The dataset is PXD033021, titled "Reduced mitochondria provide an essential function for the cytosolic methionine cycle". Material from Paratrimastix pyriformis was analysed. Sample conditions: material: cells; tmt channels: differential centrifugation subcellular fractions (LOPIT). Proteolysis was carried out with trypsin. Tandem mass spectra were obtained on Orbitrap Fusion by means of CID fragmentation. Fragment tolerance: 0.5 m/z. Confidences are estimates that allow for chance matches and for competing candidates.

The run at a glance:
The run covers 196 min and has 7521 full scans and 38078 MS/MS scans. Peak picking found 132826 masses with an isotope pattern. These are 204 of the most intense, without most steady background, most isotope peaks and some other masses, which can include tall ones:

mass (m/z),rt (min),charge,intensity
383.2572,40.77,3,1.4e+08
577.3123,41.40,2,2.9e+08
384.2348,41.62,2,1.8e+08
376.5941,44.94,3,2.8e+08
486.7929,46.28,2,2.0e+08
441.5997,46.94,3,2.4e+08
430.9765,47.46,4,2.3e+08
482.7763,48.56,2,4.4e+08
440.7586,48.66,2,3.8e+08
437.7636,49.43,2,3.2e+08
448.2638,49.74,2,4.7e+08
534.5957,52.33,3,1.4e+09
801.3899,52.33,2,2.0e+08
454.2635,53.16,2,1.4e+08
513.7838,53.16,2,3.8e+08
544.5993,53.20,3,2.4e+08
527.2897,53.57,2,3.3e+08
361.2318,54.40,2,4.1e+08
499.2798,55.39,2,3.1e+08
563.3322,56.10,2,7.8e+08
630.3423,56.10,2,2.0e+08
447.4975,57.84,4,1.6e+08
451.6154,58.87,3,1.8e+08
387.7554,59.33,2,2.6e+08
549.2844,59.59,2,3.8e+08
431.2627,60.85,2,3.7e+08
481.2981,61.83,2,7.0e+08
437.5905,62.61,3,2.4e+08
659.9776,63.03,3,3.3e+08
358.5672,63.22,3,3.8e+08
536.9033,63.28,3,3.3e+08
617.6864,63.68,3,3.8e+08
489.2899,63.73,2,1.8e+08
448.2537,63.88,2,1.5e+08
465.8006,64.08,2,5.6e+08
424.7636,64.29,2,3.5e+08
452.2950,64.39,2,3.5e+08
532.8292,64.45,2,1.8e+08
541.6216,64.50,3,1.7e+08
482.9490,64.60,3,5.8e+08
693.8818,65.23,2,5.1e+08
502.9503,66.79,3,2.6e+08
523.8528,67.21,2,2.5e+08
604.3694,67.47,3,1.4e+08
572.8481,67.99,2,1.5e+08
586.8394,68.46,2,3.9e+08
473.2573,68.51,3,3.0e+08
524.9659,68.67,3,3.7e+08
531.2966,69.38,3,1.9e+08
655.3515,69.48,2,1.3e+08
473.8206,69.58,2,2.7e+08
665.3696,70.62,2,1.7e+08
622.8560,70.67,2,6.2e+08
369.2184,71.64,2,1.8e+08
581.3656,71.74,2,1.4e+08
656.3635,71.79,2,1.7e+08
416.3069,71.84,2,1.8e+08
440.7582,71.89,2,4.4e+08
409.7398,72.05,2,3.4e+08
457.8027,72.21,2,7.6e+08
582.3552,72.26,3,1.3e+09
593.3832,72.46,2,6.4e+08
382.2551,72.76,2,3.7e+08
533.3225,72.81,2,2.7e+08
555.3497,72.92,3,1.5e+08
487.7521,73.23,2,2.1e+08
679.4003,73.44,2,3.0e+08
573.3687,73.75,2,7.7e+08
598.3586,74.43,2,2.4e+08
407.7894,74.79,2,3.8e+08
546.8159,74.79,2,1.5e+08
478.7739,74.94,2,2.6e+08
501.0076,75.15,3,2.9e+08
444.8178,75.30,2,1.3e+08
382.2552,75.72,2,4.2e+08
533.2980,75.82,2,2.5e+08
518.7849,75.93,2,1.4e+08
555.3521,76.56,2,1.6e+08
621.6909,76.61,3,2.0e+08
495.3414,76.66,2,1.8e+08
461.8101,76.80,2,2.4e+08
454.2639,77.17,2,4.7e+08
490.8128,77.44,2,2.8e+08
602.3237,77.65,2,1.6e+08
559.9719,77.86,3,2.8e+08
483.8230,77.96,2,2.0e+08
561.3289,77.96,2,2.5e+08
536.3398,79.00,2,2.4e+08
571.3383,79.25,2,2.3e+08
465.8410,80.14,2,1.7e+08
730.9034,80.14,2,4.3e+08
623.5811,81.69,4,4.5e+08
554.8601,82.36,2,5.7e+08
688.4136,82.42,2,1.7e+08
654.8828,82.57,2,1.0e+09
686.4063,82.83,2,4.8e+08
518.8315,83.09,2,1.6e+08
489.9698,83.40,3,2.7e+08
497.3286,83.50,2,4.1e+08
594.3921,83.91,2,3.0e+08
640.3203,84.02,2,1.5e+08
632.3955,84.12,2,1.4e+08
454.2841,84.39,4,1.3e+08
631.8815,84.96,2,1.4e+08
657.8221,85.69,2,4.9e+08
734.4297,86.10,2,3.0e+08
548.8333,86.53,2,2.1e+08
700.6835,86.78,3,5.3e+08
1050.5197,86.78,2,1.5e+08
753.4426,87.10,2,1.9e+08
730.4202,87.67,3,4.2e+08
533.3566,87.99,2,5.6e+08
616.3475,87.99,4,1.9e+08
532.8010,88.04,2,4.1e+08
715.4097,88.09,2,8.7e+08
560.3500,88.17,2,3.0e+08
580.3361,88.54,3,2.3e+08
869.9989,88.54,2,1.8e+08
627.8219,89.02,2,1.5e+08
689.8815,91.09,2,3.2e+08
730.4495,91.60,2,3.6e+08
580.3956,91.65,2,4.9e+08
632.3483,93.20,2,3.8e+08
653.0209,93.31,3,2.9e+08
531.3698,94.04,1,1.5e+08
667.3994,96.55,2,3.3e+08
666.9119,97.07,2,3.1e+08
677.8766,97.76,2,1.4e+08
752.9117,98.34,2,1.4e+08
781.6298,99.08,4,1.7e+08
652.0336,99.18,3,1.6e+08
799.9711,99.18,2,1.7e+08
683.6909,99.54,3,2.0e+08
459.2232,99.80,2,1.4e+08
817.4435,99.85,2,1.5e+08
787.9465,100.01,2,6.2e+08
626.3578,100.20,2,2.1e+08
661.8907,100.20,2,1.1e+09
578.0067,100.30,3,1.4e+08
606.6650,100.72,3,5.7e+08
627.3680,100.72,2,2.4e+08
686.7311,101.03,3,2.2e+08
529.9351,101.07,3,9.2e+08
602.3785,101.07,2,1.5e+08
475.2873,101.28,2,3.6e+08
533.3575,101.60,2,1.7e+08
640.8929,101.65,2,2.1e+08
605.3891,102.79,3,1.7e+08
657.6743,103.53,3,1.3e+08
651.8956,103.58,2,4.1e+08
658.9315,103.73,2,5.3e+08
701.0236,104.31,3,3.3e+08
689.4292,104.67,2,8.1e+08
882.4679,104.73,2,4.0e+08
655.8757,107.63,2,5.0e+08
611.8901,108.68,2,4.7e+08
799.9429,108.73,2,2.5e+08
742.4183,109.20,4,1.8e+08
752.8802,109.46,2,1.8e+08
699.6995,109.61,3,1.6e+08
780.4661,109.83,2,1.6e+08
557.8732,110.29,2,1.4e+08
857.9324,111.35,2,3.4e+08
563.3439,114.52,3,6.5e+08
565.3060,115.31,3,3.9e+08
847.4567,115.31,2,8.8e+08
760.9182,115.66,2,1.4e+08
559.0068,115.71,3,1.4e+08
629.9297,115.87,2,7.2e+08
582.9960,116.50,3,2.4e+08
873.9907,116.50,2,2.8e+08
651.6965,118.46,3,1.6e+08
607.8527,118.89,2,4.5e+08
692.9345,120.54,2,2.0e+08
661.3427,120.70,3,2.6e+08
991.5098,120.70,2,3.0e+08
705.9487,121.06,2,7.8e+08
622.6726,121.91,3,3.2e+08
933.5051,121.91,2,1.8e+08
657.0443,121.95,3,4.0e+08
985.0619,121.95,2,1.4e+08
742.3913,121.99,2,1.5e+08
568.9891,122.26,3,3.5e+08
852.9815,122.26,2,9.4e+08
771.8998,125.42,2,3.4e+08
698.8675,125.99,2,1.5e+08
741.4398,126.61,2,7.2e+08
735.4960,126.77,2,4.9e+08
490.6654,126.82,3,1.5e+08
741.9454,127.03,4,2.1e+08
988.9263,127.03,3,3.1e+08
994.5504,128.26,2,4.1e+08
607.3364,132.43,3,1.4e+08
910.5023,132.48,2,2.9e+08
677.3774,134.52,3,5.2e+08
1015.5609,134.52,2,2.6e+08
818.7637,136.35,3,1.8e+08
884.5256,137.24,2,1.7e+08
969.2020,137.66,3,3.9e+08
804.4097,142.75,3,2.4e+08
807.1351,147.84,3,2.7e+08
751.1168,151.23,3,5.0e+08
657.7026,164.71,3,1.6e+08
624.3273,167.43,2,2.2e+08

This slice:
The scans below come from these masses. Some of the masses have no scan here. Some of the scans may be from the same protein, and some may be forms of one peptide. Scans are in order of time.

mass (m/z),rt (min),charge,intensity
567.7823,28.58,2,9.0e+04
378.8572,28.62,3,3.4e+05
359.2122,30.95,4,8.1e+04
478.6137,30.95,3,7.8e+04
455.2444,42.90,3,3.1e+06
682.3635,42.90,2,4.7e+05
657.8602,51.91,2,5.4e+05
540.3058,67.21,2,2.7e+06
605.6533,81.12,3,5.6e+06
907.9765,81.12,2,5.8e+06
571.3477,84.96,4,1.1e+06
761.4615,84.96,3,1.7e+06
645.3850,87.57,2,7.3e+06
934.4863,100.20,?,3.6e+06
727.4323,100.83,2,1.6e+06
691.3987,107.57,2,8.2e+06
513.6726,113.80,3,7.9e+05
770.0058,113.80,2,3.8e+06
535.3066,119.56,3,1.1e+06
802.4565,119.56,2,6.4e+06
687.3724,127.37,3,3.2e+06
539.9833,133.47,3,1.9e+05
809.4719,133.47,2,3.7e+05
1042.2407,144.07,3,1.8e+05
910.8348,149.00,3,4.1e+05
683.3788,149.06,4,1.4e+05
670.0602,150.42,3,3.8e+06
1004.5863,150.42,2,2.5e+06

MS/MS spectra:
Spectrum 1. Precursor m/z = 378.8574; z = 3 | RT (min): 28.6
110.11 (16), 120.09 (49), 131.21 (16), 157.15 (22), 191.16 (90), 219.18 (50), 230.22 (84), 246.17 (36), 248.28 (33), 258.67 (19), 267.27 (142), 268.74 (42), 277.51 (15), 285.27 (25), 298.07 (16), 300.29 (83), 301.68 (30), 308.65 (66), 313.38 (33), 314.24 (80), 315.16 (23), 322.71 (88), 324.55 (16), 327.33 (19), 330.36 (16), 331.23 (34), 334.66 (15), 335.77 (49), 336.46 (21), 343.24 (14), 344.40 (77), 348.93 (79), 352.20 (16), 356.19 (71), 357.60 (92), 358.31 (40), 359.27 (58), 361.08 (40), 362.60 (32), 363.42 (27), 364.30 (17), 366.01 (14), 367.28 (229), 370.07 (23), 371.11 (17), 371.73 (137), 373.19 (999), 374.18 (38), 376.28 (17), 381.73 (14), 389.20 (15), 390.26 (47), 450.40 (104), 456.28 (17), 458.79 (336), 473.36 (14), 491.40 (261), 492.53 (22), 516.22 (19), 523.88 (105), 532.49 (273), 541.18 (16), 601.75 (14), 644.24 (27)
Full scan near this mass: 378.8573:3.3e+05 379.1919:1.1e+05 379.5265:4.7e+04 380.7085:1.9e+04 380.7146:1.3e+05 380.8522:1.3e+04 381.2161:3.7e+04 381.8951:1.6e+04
Proposed peptide: AFHC(cam)QDK(tmt), 98%
Peak identities: 491.40 (y2); 390.26 (y4^2); 458.79 (y5^2); 532.49 (y6^2); 219.18 (b2); 356.19 (b3); 644.24 (b5); 322.71 (b5^2); 358.31 (y1-H2O); 359.27 (y1-NH3); 191.16 (a2); 373.19 (prec-H2O^3); 120.09 (imm F); 492.53 (y2+i)

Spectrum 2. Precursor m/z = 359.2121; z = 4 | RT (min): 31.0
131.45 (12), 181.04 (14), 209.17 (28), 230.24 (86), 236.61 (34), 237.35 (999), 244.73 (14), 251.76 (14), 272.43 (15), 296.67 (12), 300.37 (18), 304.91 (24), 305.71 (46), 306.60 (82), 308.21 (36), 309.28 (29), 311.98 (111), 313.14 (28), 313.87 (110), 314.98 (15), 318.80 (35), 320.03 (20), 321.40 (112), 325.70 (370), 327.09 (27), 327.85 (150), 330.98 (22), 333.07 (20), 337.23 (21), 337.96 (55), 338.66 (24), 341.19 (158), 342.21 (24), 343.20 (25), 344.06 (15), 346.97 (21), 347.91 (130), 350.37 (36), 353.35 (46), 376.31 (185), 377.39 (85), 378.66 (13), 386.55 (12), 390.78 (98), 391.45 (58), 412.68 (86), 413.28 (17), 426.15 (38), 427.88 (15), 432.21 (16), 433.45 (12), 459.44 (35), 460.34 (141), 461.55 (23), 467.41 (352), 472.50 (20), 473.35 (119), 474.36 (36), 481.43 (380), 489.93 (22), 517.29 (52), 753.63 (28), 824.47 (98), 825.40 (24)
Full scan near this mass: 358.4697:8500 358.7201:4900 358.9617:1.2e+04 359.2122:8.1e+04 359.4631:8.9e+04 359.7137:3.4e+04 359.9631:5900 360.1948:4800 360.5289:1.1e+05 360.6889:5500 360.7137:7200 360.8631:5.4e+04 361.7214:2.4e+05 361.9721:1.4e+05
Proposed peptide: (tmt)-TEGHVAHPK(tmt), 99%
Peak identities: 376.31 (y1); 473.35 (y2); 237.35 (y2^2); 305.71 (y3^2); 341.19 (y4^2); 390.78 (y5^2); 459.44 (y6^2); 306.60 (y6^3); 325.70 (y7^3); 460.34 (b2); 517.29 (b3); 327.85 (b4^2); 824.47 (b6); 412.68 (b6^2); 481.43 (b7^2); 321.40 (b7^3); 474.36 (y2+i); 825.40 (b6+i)

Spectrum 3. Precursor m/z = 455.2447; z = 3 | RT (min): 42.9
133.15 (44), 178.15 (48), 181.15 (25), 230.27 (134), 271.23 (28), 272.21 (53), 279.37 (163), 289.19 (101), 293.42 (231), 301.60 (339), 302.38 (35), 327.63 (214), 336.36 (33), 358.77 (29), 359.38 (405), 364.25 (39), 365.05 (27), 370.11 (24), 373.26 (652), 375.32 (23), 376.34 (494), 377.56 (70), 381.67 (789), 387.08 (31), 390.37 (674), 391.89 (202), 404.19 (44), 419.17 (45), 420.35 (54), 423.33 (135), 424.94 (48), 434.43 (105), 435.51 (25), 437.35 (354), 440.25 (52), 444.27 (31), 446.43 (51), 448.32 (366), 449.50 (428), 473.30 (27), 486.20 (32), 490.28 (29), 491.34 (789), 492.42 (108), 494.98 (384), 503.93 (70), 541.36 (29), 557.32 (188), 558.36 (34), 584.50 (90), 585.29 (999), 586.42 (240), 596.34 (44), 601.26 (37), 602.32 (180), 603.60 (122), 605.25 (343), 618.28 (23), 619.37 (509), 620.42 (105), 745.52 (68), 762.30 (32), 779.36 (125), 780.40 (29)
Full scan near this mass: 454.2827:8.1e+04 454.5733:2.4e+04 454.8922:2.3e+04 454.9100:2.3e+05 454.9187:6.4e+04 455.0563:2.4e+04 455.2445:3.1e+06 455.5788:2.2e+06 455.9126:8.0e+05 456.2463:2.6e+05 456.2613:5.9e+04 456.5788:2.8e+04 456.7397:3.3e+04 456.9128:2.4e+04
Relative to scan 1, this peptide measures about 229.16 Da heavier. Recurring here: scan 1's y2 and y4^2. Moved by the same mass, divided by the ion's charge: that scan's b2 to 448.32, b3 to 585.29, b5^2 to 437.35.
Proposed peptide: (tmt)-AFHC(cam)QDK(tmt), 99%
Peak identities: 376.34 (y1); 491.34 (y2); 619.37 (y3); 779.36 (y4); 390.37 (y4^2); 448.32 (b2); 585.29 (b3); 293.42 (b3^2); 745.52 (b4); 373.26 (b4^2); 437.35 (b5^2); 494.98 (b6^2); 473.30 (y2-H2O); 602.32 (y3-NH3); 420.35 (a2); 557.32 (a3); 449.50 (prec-H2O^3); 492.42 (y2+i); 586.42 (b3+i); 620.42 (y3+i); 780.40 (y4+i)

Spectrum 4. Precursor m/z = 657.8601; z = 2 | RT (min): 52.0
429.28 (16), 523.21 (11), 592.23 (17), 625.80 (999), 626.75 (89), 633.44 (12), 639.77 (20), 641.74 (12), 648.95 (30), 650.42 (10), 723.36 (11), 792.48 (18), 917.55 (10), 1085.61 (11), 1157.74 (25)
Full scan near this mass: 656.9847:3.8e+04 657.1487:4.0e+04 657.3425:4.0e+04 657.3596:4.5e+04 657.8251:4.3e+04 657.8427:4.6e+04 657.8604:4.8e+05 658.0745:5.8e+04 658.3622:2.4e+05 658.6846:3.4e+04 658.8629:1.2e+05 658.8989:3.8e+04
Proposed peptide: (tmt)-AQYAEM(ox)K(tmt), 90%
Peak identities: 792.48 (b5); 648.95 (prec-H2O^2)

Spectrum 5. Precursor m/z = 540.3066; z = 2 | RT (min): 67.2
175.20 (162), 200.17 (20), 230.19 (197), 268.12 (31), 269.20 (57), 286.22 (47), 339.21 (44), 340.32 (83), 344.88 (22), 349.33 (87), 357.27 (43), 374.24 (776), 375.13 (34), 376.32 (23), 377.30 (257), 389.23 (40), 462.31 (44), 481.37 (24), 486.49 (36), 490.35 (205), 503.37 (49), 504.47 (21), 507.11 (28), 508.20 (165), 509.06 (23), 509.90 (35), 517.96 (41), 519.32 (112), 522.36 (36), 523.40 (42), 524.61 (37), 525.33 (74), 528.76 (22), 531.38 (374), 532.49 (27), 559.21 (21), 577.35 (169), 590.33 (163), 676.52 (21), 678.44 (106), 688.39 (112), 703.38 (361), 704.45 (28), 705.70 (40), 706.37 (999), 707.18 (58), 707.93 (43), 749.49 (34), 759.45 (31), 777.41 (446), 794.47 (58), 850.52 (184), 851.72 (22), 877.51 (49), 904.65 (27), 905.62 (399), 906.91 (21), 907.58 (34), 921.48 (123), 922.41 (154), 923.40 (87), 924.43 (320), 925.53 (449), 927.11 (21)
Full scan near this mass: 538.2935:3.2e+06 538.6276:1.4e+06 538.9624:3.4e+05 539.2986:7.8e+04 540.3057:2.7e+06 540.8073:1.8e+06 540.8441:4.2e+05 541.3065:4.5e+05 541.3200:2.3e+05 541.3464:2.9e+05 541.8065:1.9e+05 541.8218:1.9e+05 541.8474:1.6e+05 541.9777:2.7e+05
Proposed peptide: (tmt)-FLSEAQR, 99%
Peak identities: 175.20 (y1); 374.24 (y3); 503.37 (y4); 590.33 (y5); 703.38 (y6); 377.30 (b1); 490.35 (b2); 577.35 (b3); 706.37 (b4); 777.41 (b5); 905.62 (b6); 286.22 (y2-NH3); 357.27 (y3-NH3); 688.39 (b4-H2O); 759.45 (b5-H2O); 349.33 (a1); 462.31 (a2); 678.44 (a4); 749.49 (a5); 877.51 (a6); 531.38 (prec-H2O^2); 375.13 (y3+i); 504.47 (y4+i); 704.45 (y6+i); 707.18 (b4+i)

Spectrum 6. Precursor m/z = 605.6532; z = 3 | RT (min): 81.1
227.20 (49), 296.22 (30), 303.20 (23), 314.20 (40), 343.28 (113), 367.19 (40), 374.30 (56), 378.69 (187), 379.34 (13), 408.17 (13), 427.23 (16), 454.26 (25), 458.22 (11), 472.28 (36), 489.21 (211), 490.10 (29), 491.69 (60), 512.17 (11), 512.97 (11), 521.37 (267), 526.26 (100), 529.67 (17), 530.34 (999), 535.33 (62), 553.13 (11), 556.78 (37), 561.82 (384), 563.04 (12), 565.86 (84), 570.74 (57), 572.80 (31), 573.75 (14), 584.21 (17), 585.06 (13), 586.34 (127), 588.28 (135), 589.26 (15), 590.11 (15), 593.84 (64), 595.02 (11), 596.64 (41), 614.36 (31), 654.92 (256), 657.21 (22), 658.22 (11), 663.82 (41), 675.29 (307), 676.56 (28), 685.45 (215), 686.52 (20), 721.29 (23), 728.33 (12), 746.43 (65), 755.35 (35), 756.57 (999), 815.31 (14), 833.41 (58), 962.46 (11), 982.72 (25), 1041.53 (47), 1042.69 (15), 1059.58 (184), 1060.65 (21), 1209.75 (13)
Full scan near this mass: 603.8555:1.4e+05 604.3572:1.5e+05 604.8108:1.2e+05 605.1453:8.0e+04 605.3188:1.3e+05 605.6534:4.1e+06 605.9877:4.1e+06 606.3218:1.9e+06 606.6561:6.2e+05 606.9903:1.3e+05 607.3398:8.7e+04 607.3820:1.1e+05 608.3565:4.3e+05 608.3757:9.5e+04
Proposed peptide: (tmt)-IDQVAPESASVDAQR, 99%
Peak identities: 303.20 (y2); 374.30 (y3); 489.21 (y4); 588.28 (y5); 675.29 (y6); 746.43 (y7); 833.41 (y8); 962.46 (y9); 1059.58 (y10); 530.34 (y10^2); 565.86 (y11^2); 343.28 (b1); 586.34 (b3); 685.45 (b4); 756.57 (b5); 378.69 (b5^2); 982.72 (b7); 535.33 (b8^2); 570.74 (b9^2); 614.36 (b10^2); 663.82 (b11^2); 472.28 (y4-NH3); 521.37 (y10-H2O^2); 556.78 (y11-H2O^2); 526.26 (b8-H2O^2); 561.82 (b9-H2O^2); 654.92 (b11-H2O^2); 490.10 (y4+i); 589.26 (y5+i); 686.52 (b4+i); 1060.65 (y10+i)

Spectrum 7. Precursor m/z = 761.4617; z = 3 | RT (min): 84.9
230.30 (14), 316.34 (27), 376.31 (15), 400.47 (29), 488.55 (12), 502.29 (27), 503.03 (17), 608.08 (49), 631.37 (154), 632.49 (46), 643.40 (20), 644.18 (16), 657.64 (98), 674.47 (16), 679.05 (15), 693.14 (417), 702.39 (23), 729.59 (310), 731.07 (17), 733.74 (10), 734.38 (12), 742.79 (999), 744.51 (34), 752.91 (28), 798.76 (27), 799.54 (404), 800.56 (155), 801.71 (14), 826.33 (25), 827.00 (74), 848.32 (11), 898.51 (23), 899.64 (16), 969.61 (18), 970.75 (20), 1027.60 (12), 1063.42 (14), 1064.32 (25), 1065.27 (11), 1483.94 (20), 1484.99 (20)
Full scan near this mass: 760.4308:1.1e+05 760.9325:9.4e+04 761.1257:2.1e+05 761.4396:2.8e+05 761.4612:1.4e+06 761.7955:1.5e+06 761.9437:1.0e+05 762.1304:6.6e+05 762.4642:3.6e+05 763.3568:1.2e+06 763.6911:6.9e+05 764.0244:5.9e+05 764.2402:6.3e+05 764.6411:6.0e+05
Proposed peptide: (tmt)-SSLK(tmt)EPNVAVPAPGTK(tmt), 99%
Peak identities: 631.37 (y4); 316.34 (y4^2); 702.39 (y5); 799.54 (y6); 400.47 (y6^2); 898.51 (y7); 969.61 (y8); 502.29 (b5^2); 608.08 (b7^2); 657.64 (b8^2); 693.14 (b9^2); 1483.94 (b10); 742.79 (b10^2); 826.33 (b12^2); 632.49 (y4+i); 800.56 (y6+i); 899.64 (y7+i); 1484.99 (b10+i)

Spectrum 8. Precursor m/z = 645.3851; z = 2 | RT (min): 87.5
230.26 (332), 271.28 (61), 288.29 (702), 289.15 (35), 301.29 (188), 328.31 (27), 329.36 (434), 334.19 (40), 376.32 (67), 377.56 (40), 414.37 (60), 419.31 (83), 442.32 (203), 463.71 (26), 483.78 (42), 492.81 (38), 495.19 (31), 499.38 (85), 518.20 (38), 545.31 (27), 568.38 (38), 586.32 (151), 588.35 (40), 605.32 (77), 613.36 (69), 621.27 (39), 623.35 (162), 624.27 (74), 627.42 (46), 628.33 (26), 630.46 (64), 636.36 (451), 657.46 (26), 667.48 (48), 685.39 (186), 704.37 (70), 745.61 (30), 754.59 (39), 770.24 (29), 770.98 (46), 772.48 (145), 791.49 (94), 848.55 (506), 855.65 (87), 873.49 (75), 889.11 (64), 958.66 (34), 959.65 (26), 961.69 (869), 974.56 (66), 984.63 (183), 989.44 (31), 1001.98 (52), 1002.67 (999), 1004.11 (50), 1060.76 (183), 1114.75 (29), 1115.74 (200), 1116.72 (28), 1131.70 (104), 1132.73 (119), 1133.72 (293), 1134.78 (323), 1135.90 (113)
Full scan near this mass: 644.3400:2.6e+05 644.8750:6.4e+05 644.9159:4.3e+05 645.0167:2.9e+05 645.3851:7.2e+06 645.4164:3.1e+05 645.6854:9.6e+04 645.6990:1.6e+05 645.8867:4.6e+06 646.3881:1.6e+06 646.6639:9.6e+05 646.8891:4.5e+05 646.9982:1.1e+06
Proposed peptide: (tmt)-VIGSVSTELR, 99%
Peak identities: 288.29 (y2); 605.32 (y5); 704.37 (y6); 791.49 (y7); 848.55 (y8); 961.69 (y9); 329.36 (b1); 442.32 (b2); 499.38 (b3); 586.32 (b4); 685.39 (b5); 772.48 (b6); 873.49 (b7); 1002.67 (b8); 1115.74 (b9); 271.28 (y2-NH3); 588.35 (y5-NH3); 568.38 (b4-H2O); 667.48 (b5-H2O); 754.59 (b6-H2O); 855.65 (b7-H2O); 984.63 (b8-H2O); 301.29 (a1); 414.37 (a2); 636.36 (prec-H2O^2); 1116.72 (b9+i)

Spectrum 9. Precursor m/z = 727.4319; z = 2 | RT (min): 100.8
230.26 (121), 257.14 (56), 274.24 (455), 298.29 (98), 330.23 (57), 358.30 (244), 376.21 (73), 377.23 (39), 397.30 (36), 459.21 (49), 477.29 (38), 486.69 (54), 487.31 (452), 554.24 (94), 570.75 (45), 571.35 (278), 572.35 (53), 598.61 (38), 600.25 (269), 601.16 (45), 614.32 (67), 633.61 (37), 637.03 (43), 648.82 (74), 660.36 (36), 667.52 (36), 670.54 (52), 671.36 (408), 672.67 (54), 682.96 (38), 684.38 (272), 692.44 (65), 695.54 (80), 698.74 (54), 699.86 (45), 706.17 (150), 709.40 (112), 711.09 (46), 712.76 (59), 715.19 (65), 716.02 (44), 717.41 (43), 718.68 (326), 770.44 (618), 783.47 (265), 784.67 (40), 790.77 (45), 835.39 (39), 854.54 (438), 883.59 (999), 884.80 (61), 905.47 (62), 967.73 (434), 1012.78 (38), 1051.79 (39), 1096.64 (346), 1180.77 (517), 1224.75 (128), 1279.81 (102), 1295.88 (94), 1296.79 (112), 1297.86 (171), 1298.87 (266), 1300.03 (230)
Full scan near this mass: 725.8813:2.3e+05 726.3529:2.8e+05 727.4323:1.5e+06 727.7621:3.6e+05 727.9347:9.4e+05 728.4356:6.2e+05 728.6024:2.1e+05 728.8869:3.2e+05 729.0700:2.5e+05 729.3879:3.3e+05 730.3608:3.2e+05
Proposed peptide: (tmt)-QELAVLPAEVR, 99%
Peak identities: 274.24 (y2); 571.35 (y5); 684.38 (y6); 783.47 (y7); 854.54 (y8); 967.73 (y9); 1096.64 (y10); 358.30 (b1); 487.31 (b2); 600.25 (b3); 671.36 (b4); 770.44 (b5); 883.59 (b6); 1051.79 (b8); 1180.77 (b9); 1279.81 (b10); 257.14 (y2-NH3); 554.24 (y5-NH3); 330.23 (a1); 459.21 (a2); 718.68 (prec-H2O^2); 601.16 (b3+i)

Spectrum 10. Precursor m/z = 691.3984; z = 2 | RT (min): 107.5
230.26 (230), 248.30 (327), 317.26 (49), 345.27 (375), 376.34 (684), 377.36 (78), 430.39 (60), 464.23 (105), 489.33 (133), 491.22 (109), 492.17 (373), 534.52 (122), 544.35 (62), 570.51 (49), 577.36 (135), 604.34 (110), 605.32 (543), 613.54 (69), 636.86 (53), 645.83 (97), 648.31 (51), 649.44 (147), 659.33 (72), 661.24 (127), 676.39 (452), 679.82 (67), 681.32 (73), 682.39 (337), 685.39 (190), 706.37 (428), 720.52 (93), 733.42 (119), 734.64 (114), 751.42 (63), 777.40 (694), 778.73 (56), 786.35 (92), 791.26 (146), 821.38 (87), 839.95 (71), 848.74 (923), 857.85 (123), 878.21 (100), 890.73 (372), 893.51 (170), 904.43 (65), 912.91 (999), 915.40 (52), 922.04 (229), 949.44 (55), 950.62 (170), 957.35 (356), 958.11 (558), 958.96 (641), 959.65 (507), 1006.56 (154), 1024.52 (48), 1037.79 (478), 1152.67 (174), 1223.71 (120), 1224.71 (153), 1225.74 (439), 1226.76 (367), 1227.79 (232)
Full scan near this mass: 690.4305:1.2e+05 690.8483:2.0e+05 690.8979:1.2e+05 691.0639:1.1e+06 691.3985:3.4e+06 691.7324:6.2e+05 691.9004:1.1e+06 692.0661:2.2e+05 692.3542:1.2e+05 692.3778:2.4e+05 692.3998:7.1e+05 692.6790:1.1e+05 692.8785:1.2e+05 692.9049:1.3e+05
Proposed peptide: (tmt)-DFLAGC(cam)LK(tmt), 99%
Peak identities: 376.34 (y1); 489.33 (y2); 649.44 (y3); 706.37 (y4); 777.40 (y5); 890.73 (y6); 1037.79 (y7); 345.27 (b1); 492.17 (b2); 605.32 (b3); 676.39 (b4); 733.42 (b5); 893.51 (b6); 1006.56 (b7); 659.33 (b4-NH3); 317.26 (a1); 464.23 (a2); 577.36 (a3); 648.31 (a4); 682.39 (prec-H2O^2); 377.36 (y1+i)

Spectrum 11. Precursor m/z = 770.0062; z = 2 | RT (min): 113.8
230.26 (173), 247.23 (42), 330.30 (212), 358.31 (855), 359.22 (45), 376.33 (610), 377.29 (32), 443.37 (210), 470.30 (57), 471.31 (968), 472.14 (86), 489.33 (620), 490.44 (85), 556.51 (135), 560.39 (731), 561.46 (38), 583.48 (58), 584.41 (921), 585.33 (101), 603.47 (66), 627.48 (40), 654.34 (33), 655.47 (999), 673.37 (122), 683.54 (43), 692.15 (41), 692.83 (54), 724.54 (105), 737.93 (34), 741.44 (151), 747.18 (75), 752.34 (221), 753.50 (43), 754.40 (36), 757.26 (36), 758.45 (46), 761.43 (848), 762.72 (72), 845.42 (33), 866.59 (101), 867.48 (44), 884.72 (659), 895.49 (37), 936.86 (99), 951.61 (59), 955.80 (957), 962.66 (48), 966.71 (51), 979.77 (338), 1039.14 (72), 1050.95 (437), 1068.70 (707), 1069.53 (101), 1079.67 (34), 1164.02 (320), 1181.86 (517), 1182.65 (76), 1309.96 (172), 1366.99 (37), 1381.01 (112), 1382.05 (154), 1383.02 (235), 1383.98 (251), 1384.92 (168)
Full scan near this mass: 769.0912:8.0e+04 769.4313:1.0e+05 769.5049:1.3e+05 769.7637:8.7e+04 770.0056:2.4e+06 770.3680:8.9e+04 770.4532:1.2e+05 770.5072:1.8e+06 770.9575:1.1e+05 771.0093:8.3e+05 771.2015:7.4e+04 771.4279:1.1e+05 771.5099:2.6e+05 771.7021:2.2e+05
Proposed peptide: (tmt)-QIIANPIALK(tmt), 98%
Peak identities: 376.33 (y1); 489.33 (y2); 560.39 (y3); 673.37 (y4); 884.72 (y6); 955.80 (y7); 1068.70 (y8); 1181.86 (y9); 358.31 (b1); 471.31 (b2); 584.41 (b3); 655.47 (b4); 866.59 (b6); 979.77 (b7); 1050.95 (b8); 1164.02 (b9); 962.66 (b7-NH3); 330.30 (a1); 443.37 (a2); 556.51 (a3); 627.48 (a4); 741.44 (a5); 951.61 (a7); 761.43 (prec-H2O^2); 377.29 (y1+i); 472.14 (b2+i); 490.44 (y2+i); 561.46 (y3+i); 585.33 (b3+i); 867.48 (b6+i); 1069.53 (y8+i)

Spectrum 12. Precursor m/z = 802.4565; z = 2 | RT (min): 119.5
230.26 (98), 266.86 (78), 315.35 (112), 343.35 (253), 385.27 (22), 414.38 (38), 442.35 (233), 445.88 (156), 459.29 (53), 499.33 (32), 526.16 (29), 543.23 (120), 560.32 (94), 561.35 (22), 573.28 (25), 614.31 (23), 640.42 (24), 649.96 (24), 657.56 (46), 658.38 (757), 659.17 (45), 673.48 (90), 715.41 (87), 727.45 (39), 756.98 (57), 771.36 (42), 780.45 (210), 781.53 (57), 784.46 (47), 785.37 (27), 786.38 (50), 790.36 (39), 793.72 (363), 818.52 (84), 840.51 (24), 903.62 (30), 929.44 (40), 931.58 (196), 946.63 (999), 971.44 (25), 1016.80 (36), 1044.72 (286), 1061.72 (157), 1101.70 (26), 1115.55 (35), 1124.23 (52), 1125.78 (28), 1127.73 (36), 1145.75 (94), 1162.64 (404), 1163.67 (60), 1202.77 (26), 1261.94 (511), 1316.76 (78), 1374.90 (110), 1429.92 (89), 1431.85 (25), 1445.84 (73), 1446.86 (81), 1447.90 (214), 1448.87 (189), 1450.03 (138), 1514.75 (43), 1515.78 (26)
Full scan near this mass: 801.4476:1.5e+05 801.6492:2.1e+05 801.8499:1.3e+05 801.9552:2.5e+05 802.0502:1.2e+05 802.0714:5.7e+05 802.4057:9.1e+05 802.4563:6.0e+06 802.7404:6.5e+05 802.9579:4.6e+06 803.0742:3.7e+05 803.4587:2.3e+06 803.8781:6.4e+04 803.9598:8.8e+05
Proposed peptide: (tmt)-LVTDC(cam)LLTGNLR, 99%
Peak identities: 459.29 (y4); 560.32 (y5); 673.48 (y6); 946.63 (y8); 1061.72 (y9); 1162.64 (y10); 1261.94 (y11); 343.35 (b1); 658.38 (b4); 818.52 (b5); 931.58 (b6); 1044.72 (b7); 1145.75 (b8); 1202.77 (b9); 1316.76 (b10); 1429.92 (b11); 385.27 (y3-NH3); 640.42 (b4-H2O); 1127.73 (b8-H2O); 315.35 (a1); 414.38 (a2); 903.62 (a6); 442.35 (b2 or y4-NH3); 793.72 (prec-H2O^2); 561.35 (y5+i); 1163.67 (y10+i)

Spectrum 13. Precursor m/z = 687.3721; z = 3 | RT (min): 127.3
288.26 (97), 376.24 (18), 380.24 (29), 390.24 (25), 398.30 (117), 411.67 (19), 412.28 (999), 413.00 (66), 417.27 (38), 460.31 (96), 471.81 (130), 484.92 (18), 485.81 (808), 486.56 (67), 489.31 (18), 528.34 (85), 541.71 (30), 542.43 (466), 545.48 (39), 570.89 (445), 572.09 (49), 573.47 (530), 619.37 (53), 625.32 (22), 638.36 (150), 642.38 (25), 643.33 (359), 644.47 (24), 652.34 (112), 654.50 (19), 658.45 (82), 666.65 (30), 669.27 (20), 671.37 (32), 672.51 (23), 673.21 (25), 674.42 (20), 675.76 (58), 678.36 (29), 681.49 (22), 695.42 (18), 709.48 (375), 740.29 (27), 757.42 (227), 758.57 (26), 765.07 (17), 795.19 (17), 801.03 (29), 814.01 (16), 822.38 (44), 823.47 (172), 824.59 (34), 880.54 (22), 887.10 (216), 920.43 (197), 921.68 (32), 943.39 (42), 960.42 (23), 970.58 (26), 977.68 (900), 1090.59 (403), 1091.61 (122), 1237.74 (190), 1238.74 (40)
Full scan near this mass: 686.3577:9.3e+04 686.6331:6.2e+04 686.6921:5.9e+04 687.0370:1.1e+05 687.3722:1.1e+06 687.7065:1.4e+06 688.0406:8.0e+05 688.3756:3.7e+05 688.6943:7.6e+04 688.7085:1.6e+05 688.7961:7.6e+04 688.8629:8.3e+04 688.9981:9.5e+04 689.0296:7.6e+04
Proposed peptide: (tmt)-TELLHFLGYNPEEIR, 99%
Peak identities: 288.26 (y2); 417.27 (y3); 643.33 (y5); 757.42 (y6); 920.43 (y7); 977.68 (y8); 1090.59 (y9); 1237.74 (y10); 619.37 (y10^2); 801.03 (y13^2); 460.31 (b2); 573.47 (b3); 823.47 (b5); 412.28 (b5^2); 970.58 (b6); 485.81 (b6^2); 542.43 (b7^2); 570.89 (b8^2); 652.34 (b9^2); 709.48 (b10^2); 822.38 (b12^2); 887.10 (b13^2); 528.34 (y4-H2O); 625.32 (y5-H2O); 545.48 (a3); 658.45 (a4); 644.47 (y5+i); 758.57 (y6+i); 824.59 (b5+i); 1091.61 (y9+i); 1238.74 (y10+i)

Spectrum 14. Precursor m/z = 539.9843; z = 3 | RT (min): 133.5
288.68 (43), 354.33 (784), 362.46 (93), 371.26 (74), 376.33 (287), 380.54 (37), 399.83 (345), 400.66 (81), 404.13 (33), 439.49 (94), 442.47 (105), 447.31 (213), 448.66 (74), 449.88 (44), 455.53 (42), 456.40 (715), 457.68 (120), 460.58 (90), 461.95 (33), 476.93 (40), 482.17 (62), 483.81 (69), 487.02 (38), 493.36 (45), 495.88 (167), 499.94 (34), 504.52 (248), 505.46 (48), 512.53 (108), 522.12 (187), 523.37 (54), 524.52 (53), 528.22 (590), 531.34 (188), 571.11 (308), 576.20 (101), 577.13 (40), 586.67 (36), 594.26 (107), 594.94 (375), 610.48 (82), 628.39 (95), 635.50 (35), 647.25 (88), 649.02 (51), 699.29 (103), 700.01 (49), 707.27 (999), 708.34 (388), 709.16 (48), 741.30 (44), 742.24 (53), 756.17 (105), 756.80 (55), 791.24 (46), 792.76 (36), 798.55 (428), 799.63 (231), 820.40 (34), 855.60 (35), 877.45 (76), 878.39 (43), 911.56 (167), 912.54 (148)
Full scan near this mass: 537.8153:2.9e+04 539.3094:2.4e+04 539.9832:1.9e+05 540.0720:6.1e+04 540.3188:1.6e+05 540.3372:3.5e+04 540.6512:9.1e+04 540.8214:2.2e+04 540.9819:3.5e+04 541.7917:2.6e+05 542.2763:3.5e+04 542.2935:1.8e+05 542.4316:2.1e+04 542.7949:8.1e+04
Proposed peptide: (tmt)-VLVSIGLPQC(cam)FR, 95%
Peak identities: 482.17 (y3); 707.27 (y5); 354.33 (y5^2); 820.40 (y6); 877.45 (y7); 439.49 (y7^2); 442.47 (b2); 628.39 (b4); 798.55 (b6); 399.83 (b6^2); 911.56 (b7); 456.40 (b7^2); 649.02 (b10^2); 447.31 (b7-H2O^2); 495.88 (y8^2 or b8-H2O^2); 610.48 (b4-H2O or y4); 708.34 (y5+i); 799.63 (b6+i); 878.39 (y7+i)

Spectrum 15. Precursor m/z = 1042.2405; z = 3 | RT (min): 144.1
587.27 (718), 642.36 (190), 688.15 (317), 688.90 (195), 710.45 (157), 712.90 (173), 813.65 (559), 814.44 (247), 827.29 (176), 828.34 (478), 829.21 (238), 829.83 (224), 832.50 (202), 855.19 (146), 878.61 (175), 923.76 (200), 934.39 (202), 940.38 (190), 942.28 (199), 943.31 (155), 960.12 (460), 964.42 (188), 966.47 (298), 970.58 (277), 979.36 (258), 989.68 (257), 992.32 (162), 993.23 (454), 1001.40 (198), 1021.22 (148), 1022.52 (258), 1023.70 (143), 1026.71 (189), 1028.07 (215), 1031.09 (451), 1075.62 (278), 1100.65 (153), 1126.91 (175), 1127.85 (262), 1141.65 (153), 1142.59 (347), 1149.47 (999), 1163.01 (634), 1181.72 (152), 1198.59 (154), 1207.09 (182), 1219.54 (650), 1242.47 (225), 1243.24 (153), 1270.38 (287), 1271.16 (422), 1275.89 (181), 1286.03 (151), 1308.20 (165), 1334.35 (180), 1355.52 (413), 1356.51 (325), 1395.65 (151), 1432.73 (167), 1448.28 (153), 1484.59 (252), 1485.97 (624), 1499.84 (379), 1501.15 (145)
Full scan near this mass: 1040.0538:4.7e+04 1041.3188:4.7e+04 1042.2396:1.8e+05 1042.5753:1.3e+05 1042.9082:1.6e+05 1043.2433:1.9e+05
Proposed peptide: (tmt)-WLLADMQVARPDMVGAPTAALTPGGK(tmt), 99%
Peak identities: 587.27 (y4); 688.15 (y5); 1141.65 (y10); 1499.84 (y14); 934.39 (y17^2); 1149.47 (y21^2); 1242.47 (y23^2); 1355.52 (y25^2); 642.36 (b3); 828.34 (b5); 813.65 (b12^2); 992.32 (b16^2); 1126.91 (b19^2); 1163.01 (b20^2); 1219.54 (b21^2); 1395.65 (b10-H2O); 829.21 (b5+i)

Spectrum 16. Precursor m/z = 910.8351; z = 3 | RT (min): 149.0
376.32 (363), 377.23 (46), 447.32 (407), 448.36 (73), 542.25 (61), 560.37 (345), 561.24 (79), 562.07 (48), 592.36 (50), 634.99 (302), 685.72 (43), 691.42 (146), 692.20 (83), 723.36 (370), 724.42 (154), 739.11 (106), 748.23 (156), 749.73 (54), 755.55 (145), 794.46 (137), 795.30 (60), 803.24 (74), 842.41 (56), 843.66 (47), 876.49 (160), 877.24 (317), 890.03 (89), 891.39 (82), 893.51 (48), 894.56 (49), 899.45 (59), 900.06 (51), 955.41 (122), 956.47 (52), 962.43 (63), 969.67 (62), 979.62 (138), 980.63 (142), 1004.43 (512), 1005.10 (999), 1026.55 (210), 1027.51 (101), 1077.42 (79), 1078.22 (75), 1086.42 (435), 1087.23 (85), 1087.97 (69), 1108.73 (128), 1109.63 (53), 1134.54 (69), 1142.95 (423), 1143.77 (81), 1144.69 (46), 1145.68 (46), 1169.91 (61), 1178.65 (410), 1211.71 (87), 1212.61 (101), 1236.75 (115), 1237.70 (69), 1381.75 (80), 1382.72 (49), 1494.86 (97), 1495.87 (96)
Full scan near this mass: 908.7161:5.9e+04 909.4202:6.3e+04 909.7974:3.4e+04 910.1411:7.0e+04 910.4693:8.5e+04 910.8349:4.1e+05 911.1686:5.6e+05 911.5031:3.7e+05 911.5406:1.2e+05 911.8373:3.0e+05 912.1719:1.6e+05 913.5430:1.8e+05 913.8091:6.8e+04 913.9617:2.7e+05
Proposed peptide: (tmt)-QYAYSLAGQGLLQEANAYLAK(tmt), 99%
Peak identities: 376.32 (y1); 447.32 (y2); 560.37 (y3); 723.36 (y4); 794.46 (y5); 979.62 (y7); 1108.73 (y8); 1236.75 (y9); 592.36 (b3); 842.41 (b5); 955.41 (b6); 1026.55 (b7); 1211.71 (b9); 634.99 (b10^2); 1381.75 (b11); 691.42 (b11^2); 1494.86 (b12); 748.23 (b12^2); 876.49 (b14^2); 1004.43 (b17^2); 1086.42 (b18^2); 1142.95 (b19^2); 739.11 (b12-H2O^2); 377.23 (y1+i); 448.36 (y2+i); 561.24 (y3+i); 724.42 (y4+i); 795.30 (y5+i); 956.47 (b6+i); 1027.51 (b7+i); 1109.63 (y8+i); 1237.70 (y9+i); 1382.72 (b11+i); 1495.87 (b12+i)

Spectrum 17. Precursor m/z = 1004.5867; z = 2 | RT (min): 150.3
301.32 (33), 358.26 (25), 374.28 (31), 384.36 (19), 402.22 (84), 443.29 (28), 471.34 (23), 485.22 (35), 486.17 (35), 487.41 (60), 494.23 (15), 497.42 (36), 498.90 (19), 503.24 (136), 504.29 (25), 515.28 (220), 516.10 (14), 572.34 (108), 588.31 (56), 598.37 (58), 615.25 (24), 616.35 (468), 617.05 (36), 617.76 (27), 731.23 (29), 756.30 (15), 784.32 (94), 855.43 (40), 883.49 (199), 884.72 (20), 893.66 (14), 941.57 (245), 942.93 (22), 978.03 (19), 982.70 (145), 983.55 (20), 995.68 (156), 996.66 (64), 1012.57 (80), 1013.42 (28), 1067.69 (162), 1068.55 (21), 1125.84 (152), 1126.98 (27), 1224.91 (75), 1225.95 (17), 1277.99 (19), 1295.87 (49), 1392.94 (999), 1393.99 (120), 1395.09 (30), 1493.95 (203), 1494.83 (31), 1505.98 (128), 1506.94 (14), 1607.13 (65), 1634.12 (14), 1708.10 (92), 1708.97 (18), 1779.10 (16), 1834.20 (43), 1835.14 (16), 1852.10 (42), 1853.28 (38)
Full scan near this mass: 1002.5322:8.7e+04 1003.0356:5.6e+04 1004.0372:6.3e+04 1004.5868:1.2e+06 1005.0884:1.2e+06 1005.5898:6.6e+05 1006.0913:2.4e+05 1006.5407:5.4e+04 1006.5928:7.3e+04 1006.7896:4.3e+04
Proposed peptide: (tmt)-ATLTPAVLAPLLDQAER, 99%
Peak identities: 503.24 (y4); 731.23 (y6); 941.57 (y8); 471.34 (y8^2); 1012.57 (y9); 1125.84 (y10); 1224.91 (y11); 1295.87 (y12); 1392.94 (y13); 1493.95 (y14); 1607.13 (y15); 1708.10 (y16); 301.32 (b1); 402.22 (b2); 515.28 (b3); 616.35 (b4); 784.32 (b6); 883.49 (b7); 1067.69 (b9); 1505.98 (b13); 1634.12 (b14); 1834.20 (b16); 358.26 (y3-NH3); 485.22 (y4-H2O); 486.17 (y4-NH3); 384.36 (b2-H2O); 497.42 (b3-H2O); 598.37 (b4-H2O); 374.28 (a2); 487.41 (a3); 588.31 (a4); 855.43 (a7); 995.68 (prec-H2O^2); 504.29 (y4+i); 516.10 (b3+i); 1013.42 (y9+i); 1068.55 (b9+i); 1126.98 (y10+i); 1225.95 (y11+i); 1393.99 (y13+i); 1494.83 (y14+i); 1506.94 (b13+i); 1708.97 (y16+i); 1835.14 (b16+i)

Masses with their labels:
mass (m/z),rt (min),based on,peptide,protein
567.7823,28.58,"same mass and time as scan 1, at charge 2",AFHC(cam)QDK(tmt),Ribosomal protein L37 (A0ABQ8UJ75)
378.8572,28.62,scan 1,AFHC(cam)QDK(tmt),Ribosomal protein L37 (A0ABQ8UJ75)
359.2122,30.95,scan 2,(tmt)-TEGHVAHPK(tmt),Ribosomal protein L37 (A0ABQ8UJ75)
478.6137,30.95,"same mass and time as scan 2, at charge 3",(tmt)-TEGHVAHPK(tmt),Ribosomal protein L37 (A0ABQ8UJ75)
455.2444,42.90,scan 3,(tmt)-AFHC(cam)QDK(tmt),Ribosomal protein L37 (A0ABQ8UJ75)
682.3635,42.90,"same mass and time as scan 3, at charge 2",(tmt)-AFHC(cam)QDK(tmt),Ribosomal protein L37 (A0ABQ8UJ75)
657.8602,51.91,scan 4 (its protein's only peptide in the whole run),(tmt)-AQYAEM(ox)K(tmt),Uncharacterized protein (A0ABQ8UQ68) (rests on one peptide)
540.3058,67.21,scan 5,(tmt)-FLSEAQR,Pentatricopeptide repeat domain-containing protein 1 (A0ABQ8UNC0)
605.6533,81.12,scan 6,(tmt)-IDQVAPESASVDAQR,Sec16 Sec23-binding domain-containing protein (A0ABQ8ULS4)
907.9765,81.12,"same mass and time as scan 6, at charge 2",(tmt)-IDQVAPESASVDAQR,Sec16 Sec23-binding domain-containing protein (A0ABQ8ULS4)
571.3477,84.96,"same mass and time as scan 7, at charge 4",(tmt)-SSLK(tmt)EPNVAVPAPGTK(tmt),Sec16 Sec23-binding domain-containing protein (A0ABQ8ULS4)
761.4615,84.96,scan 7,(tmt)-SSLK(tmt)EPNVAVPAPGTK(tmt),Sec16 Sec23-binding domain-containing protein (A0ABQ8ULS4)
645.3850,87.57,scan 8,(tmt)-VIGSVSTELR,Sec16 Sec23-binding domain-containing protein (A0ABQ8ULS4)
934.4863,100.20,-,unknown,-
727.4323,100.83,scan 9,(tmt)-QELAVLPAEVR,Glucokinase regulatory protein (A0ABQ8UCW1)
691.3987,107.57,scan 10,(tmt)-DFLAGC(cam)LK(tmt),non-specific serine/threonine protein kinase (A0ABQ8UVB0)
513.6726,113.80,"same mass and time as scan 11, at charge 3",(tmt)-QIIANPIALK(tmt),Sec16 Sec23-binding domain-containing protein (A0ABQ8ULS4)
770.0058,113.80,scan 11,(tmt)-QIIANPIALK(tmt),Sec16 Sec23-binding domain-containing protein (A0ABQ8ULS4)
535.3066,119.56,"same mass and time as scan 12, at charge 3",(tmt)-LVTDC(cam)LLTGNLR,Sec16 Sec23-binding domain-containing protein (A0ABQ8ULS4)
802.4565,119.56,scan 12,(tmt)-LVTDC(cam)LLTGNLR,Sec16 Sec23-binding domain-containing protein (A0ABQ8ULS4)
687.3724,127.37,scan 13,(tmt)-TELLHFLGYNPEEIR,Sec16 Sec23-binding domain-containing protein (A0ABQ8ULS4)
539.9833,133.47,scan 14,(tmt)-VLVSIGLPQC(cam)FR,Glucokinase regulatory protein (A0ABQ8UCW1)
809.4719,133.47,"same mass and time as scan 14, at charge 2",(tmt)-VLVSIGLPQC(cam)FR,Glucokinase regulatory protein (A0ABQ8UCW1)
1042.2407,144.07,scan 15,(tmt)-WLLADMQVARPDMVGAPTAALTPGGK(tmt),Pentatricopeptide repeat domain-containing protein 1 (A0ABQ8UNC0)
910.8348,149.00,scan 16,(tmt)-QYAYSLAGQGLLQEANAYLAK(tmt),Sec16 Sec23-binding domain-containing protein (A0ABQ8ULS4)
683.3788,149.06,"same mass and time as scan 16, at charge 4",(tmt)-QYAYSLAGQGLLQEANAYLAK(tmt),Sec16 Sec23-binding domain-containing protein (A0ABQ8ULS4)
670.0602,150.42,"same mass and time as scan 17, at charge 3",(tmt)-ATLTPAVLAPLLDQAER,non-specific serine/threonine protein kinase (A0ABQ8UVB0)
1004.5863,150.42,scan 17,(tmt)-ATLTPAVLAPLLDQAER,non-specific serine/threonine protein kinase (A0ABQ8UVB0)

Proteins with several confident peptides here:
- Scans 1, 2 and 3: 2 peptides of Ribosomal protein L37 (PAPYR_5387, A0ABQ8UJ75). These scans cover residues 26-32 and 79-87 of its 96 residues.
- Scans 5 and 15: 2 peptides of Pentatricopeptide repeat domain-containing protein 1 (PAPYR_2893, A0ABQ8UNC0). These scans cover residues 204-229 and 332-338 of its 391 residues.
- Scans 6, 7, 8, 11, 12, 13 and 16: 7 peptides of Sec16 Sec23-binding domain-containing protein (PAPYR_5208, A0ABQ8ULS4). These scans cover residues 53-62, 148-163, 396-410, 452-466, 566-577, 814-834 and 1099-1108 of its 1128 residues.
- Scans 9 and 14: 2 peptides of Glucokinase regulatory protein (PAPYR_9112, A0ABQ8UCW1). These scans cover residues 94-105 and 672-682 of its 744 residues.
- Scans 10 and 17: 2 peptides of non-specific serine/threonine protein kinase (PAPYR_1195, A0ABQ8UVB0). These scans cover residues 245-252 and 275-291 of its 360 residues.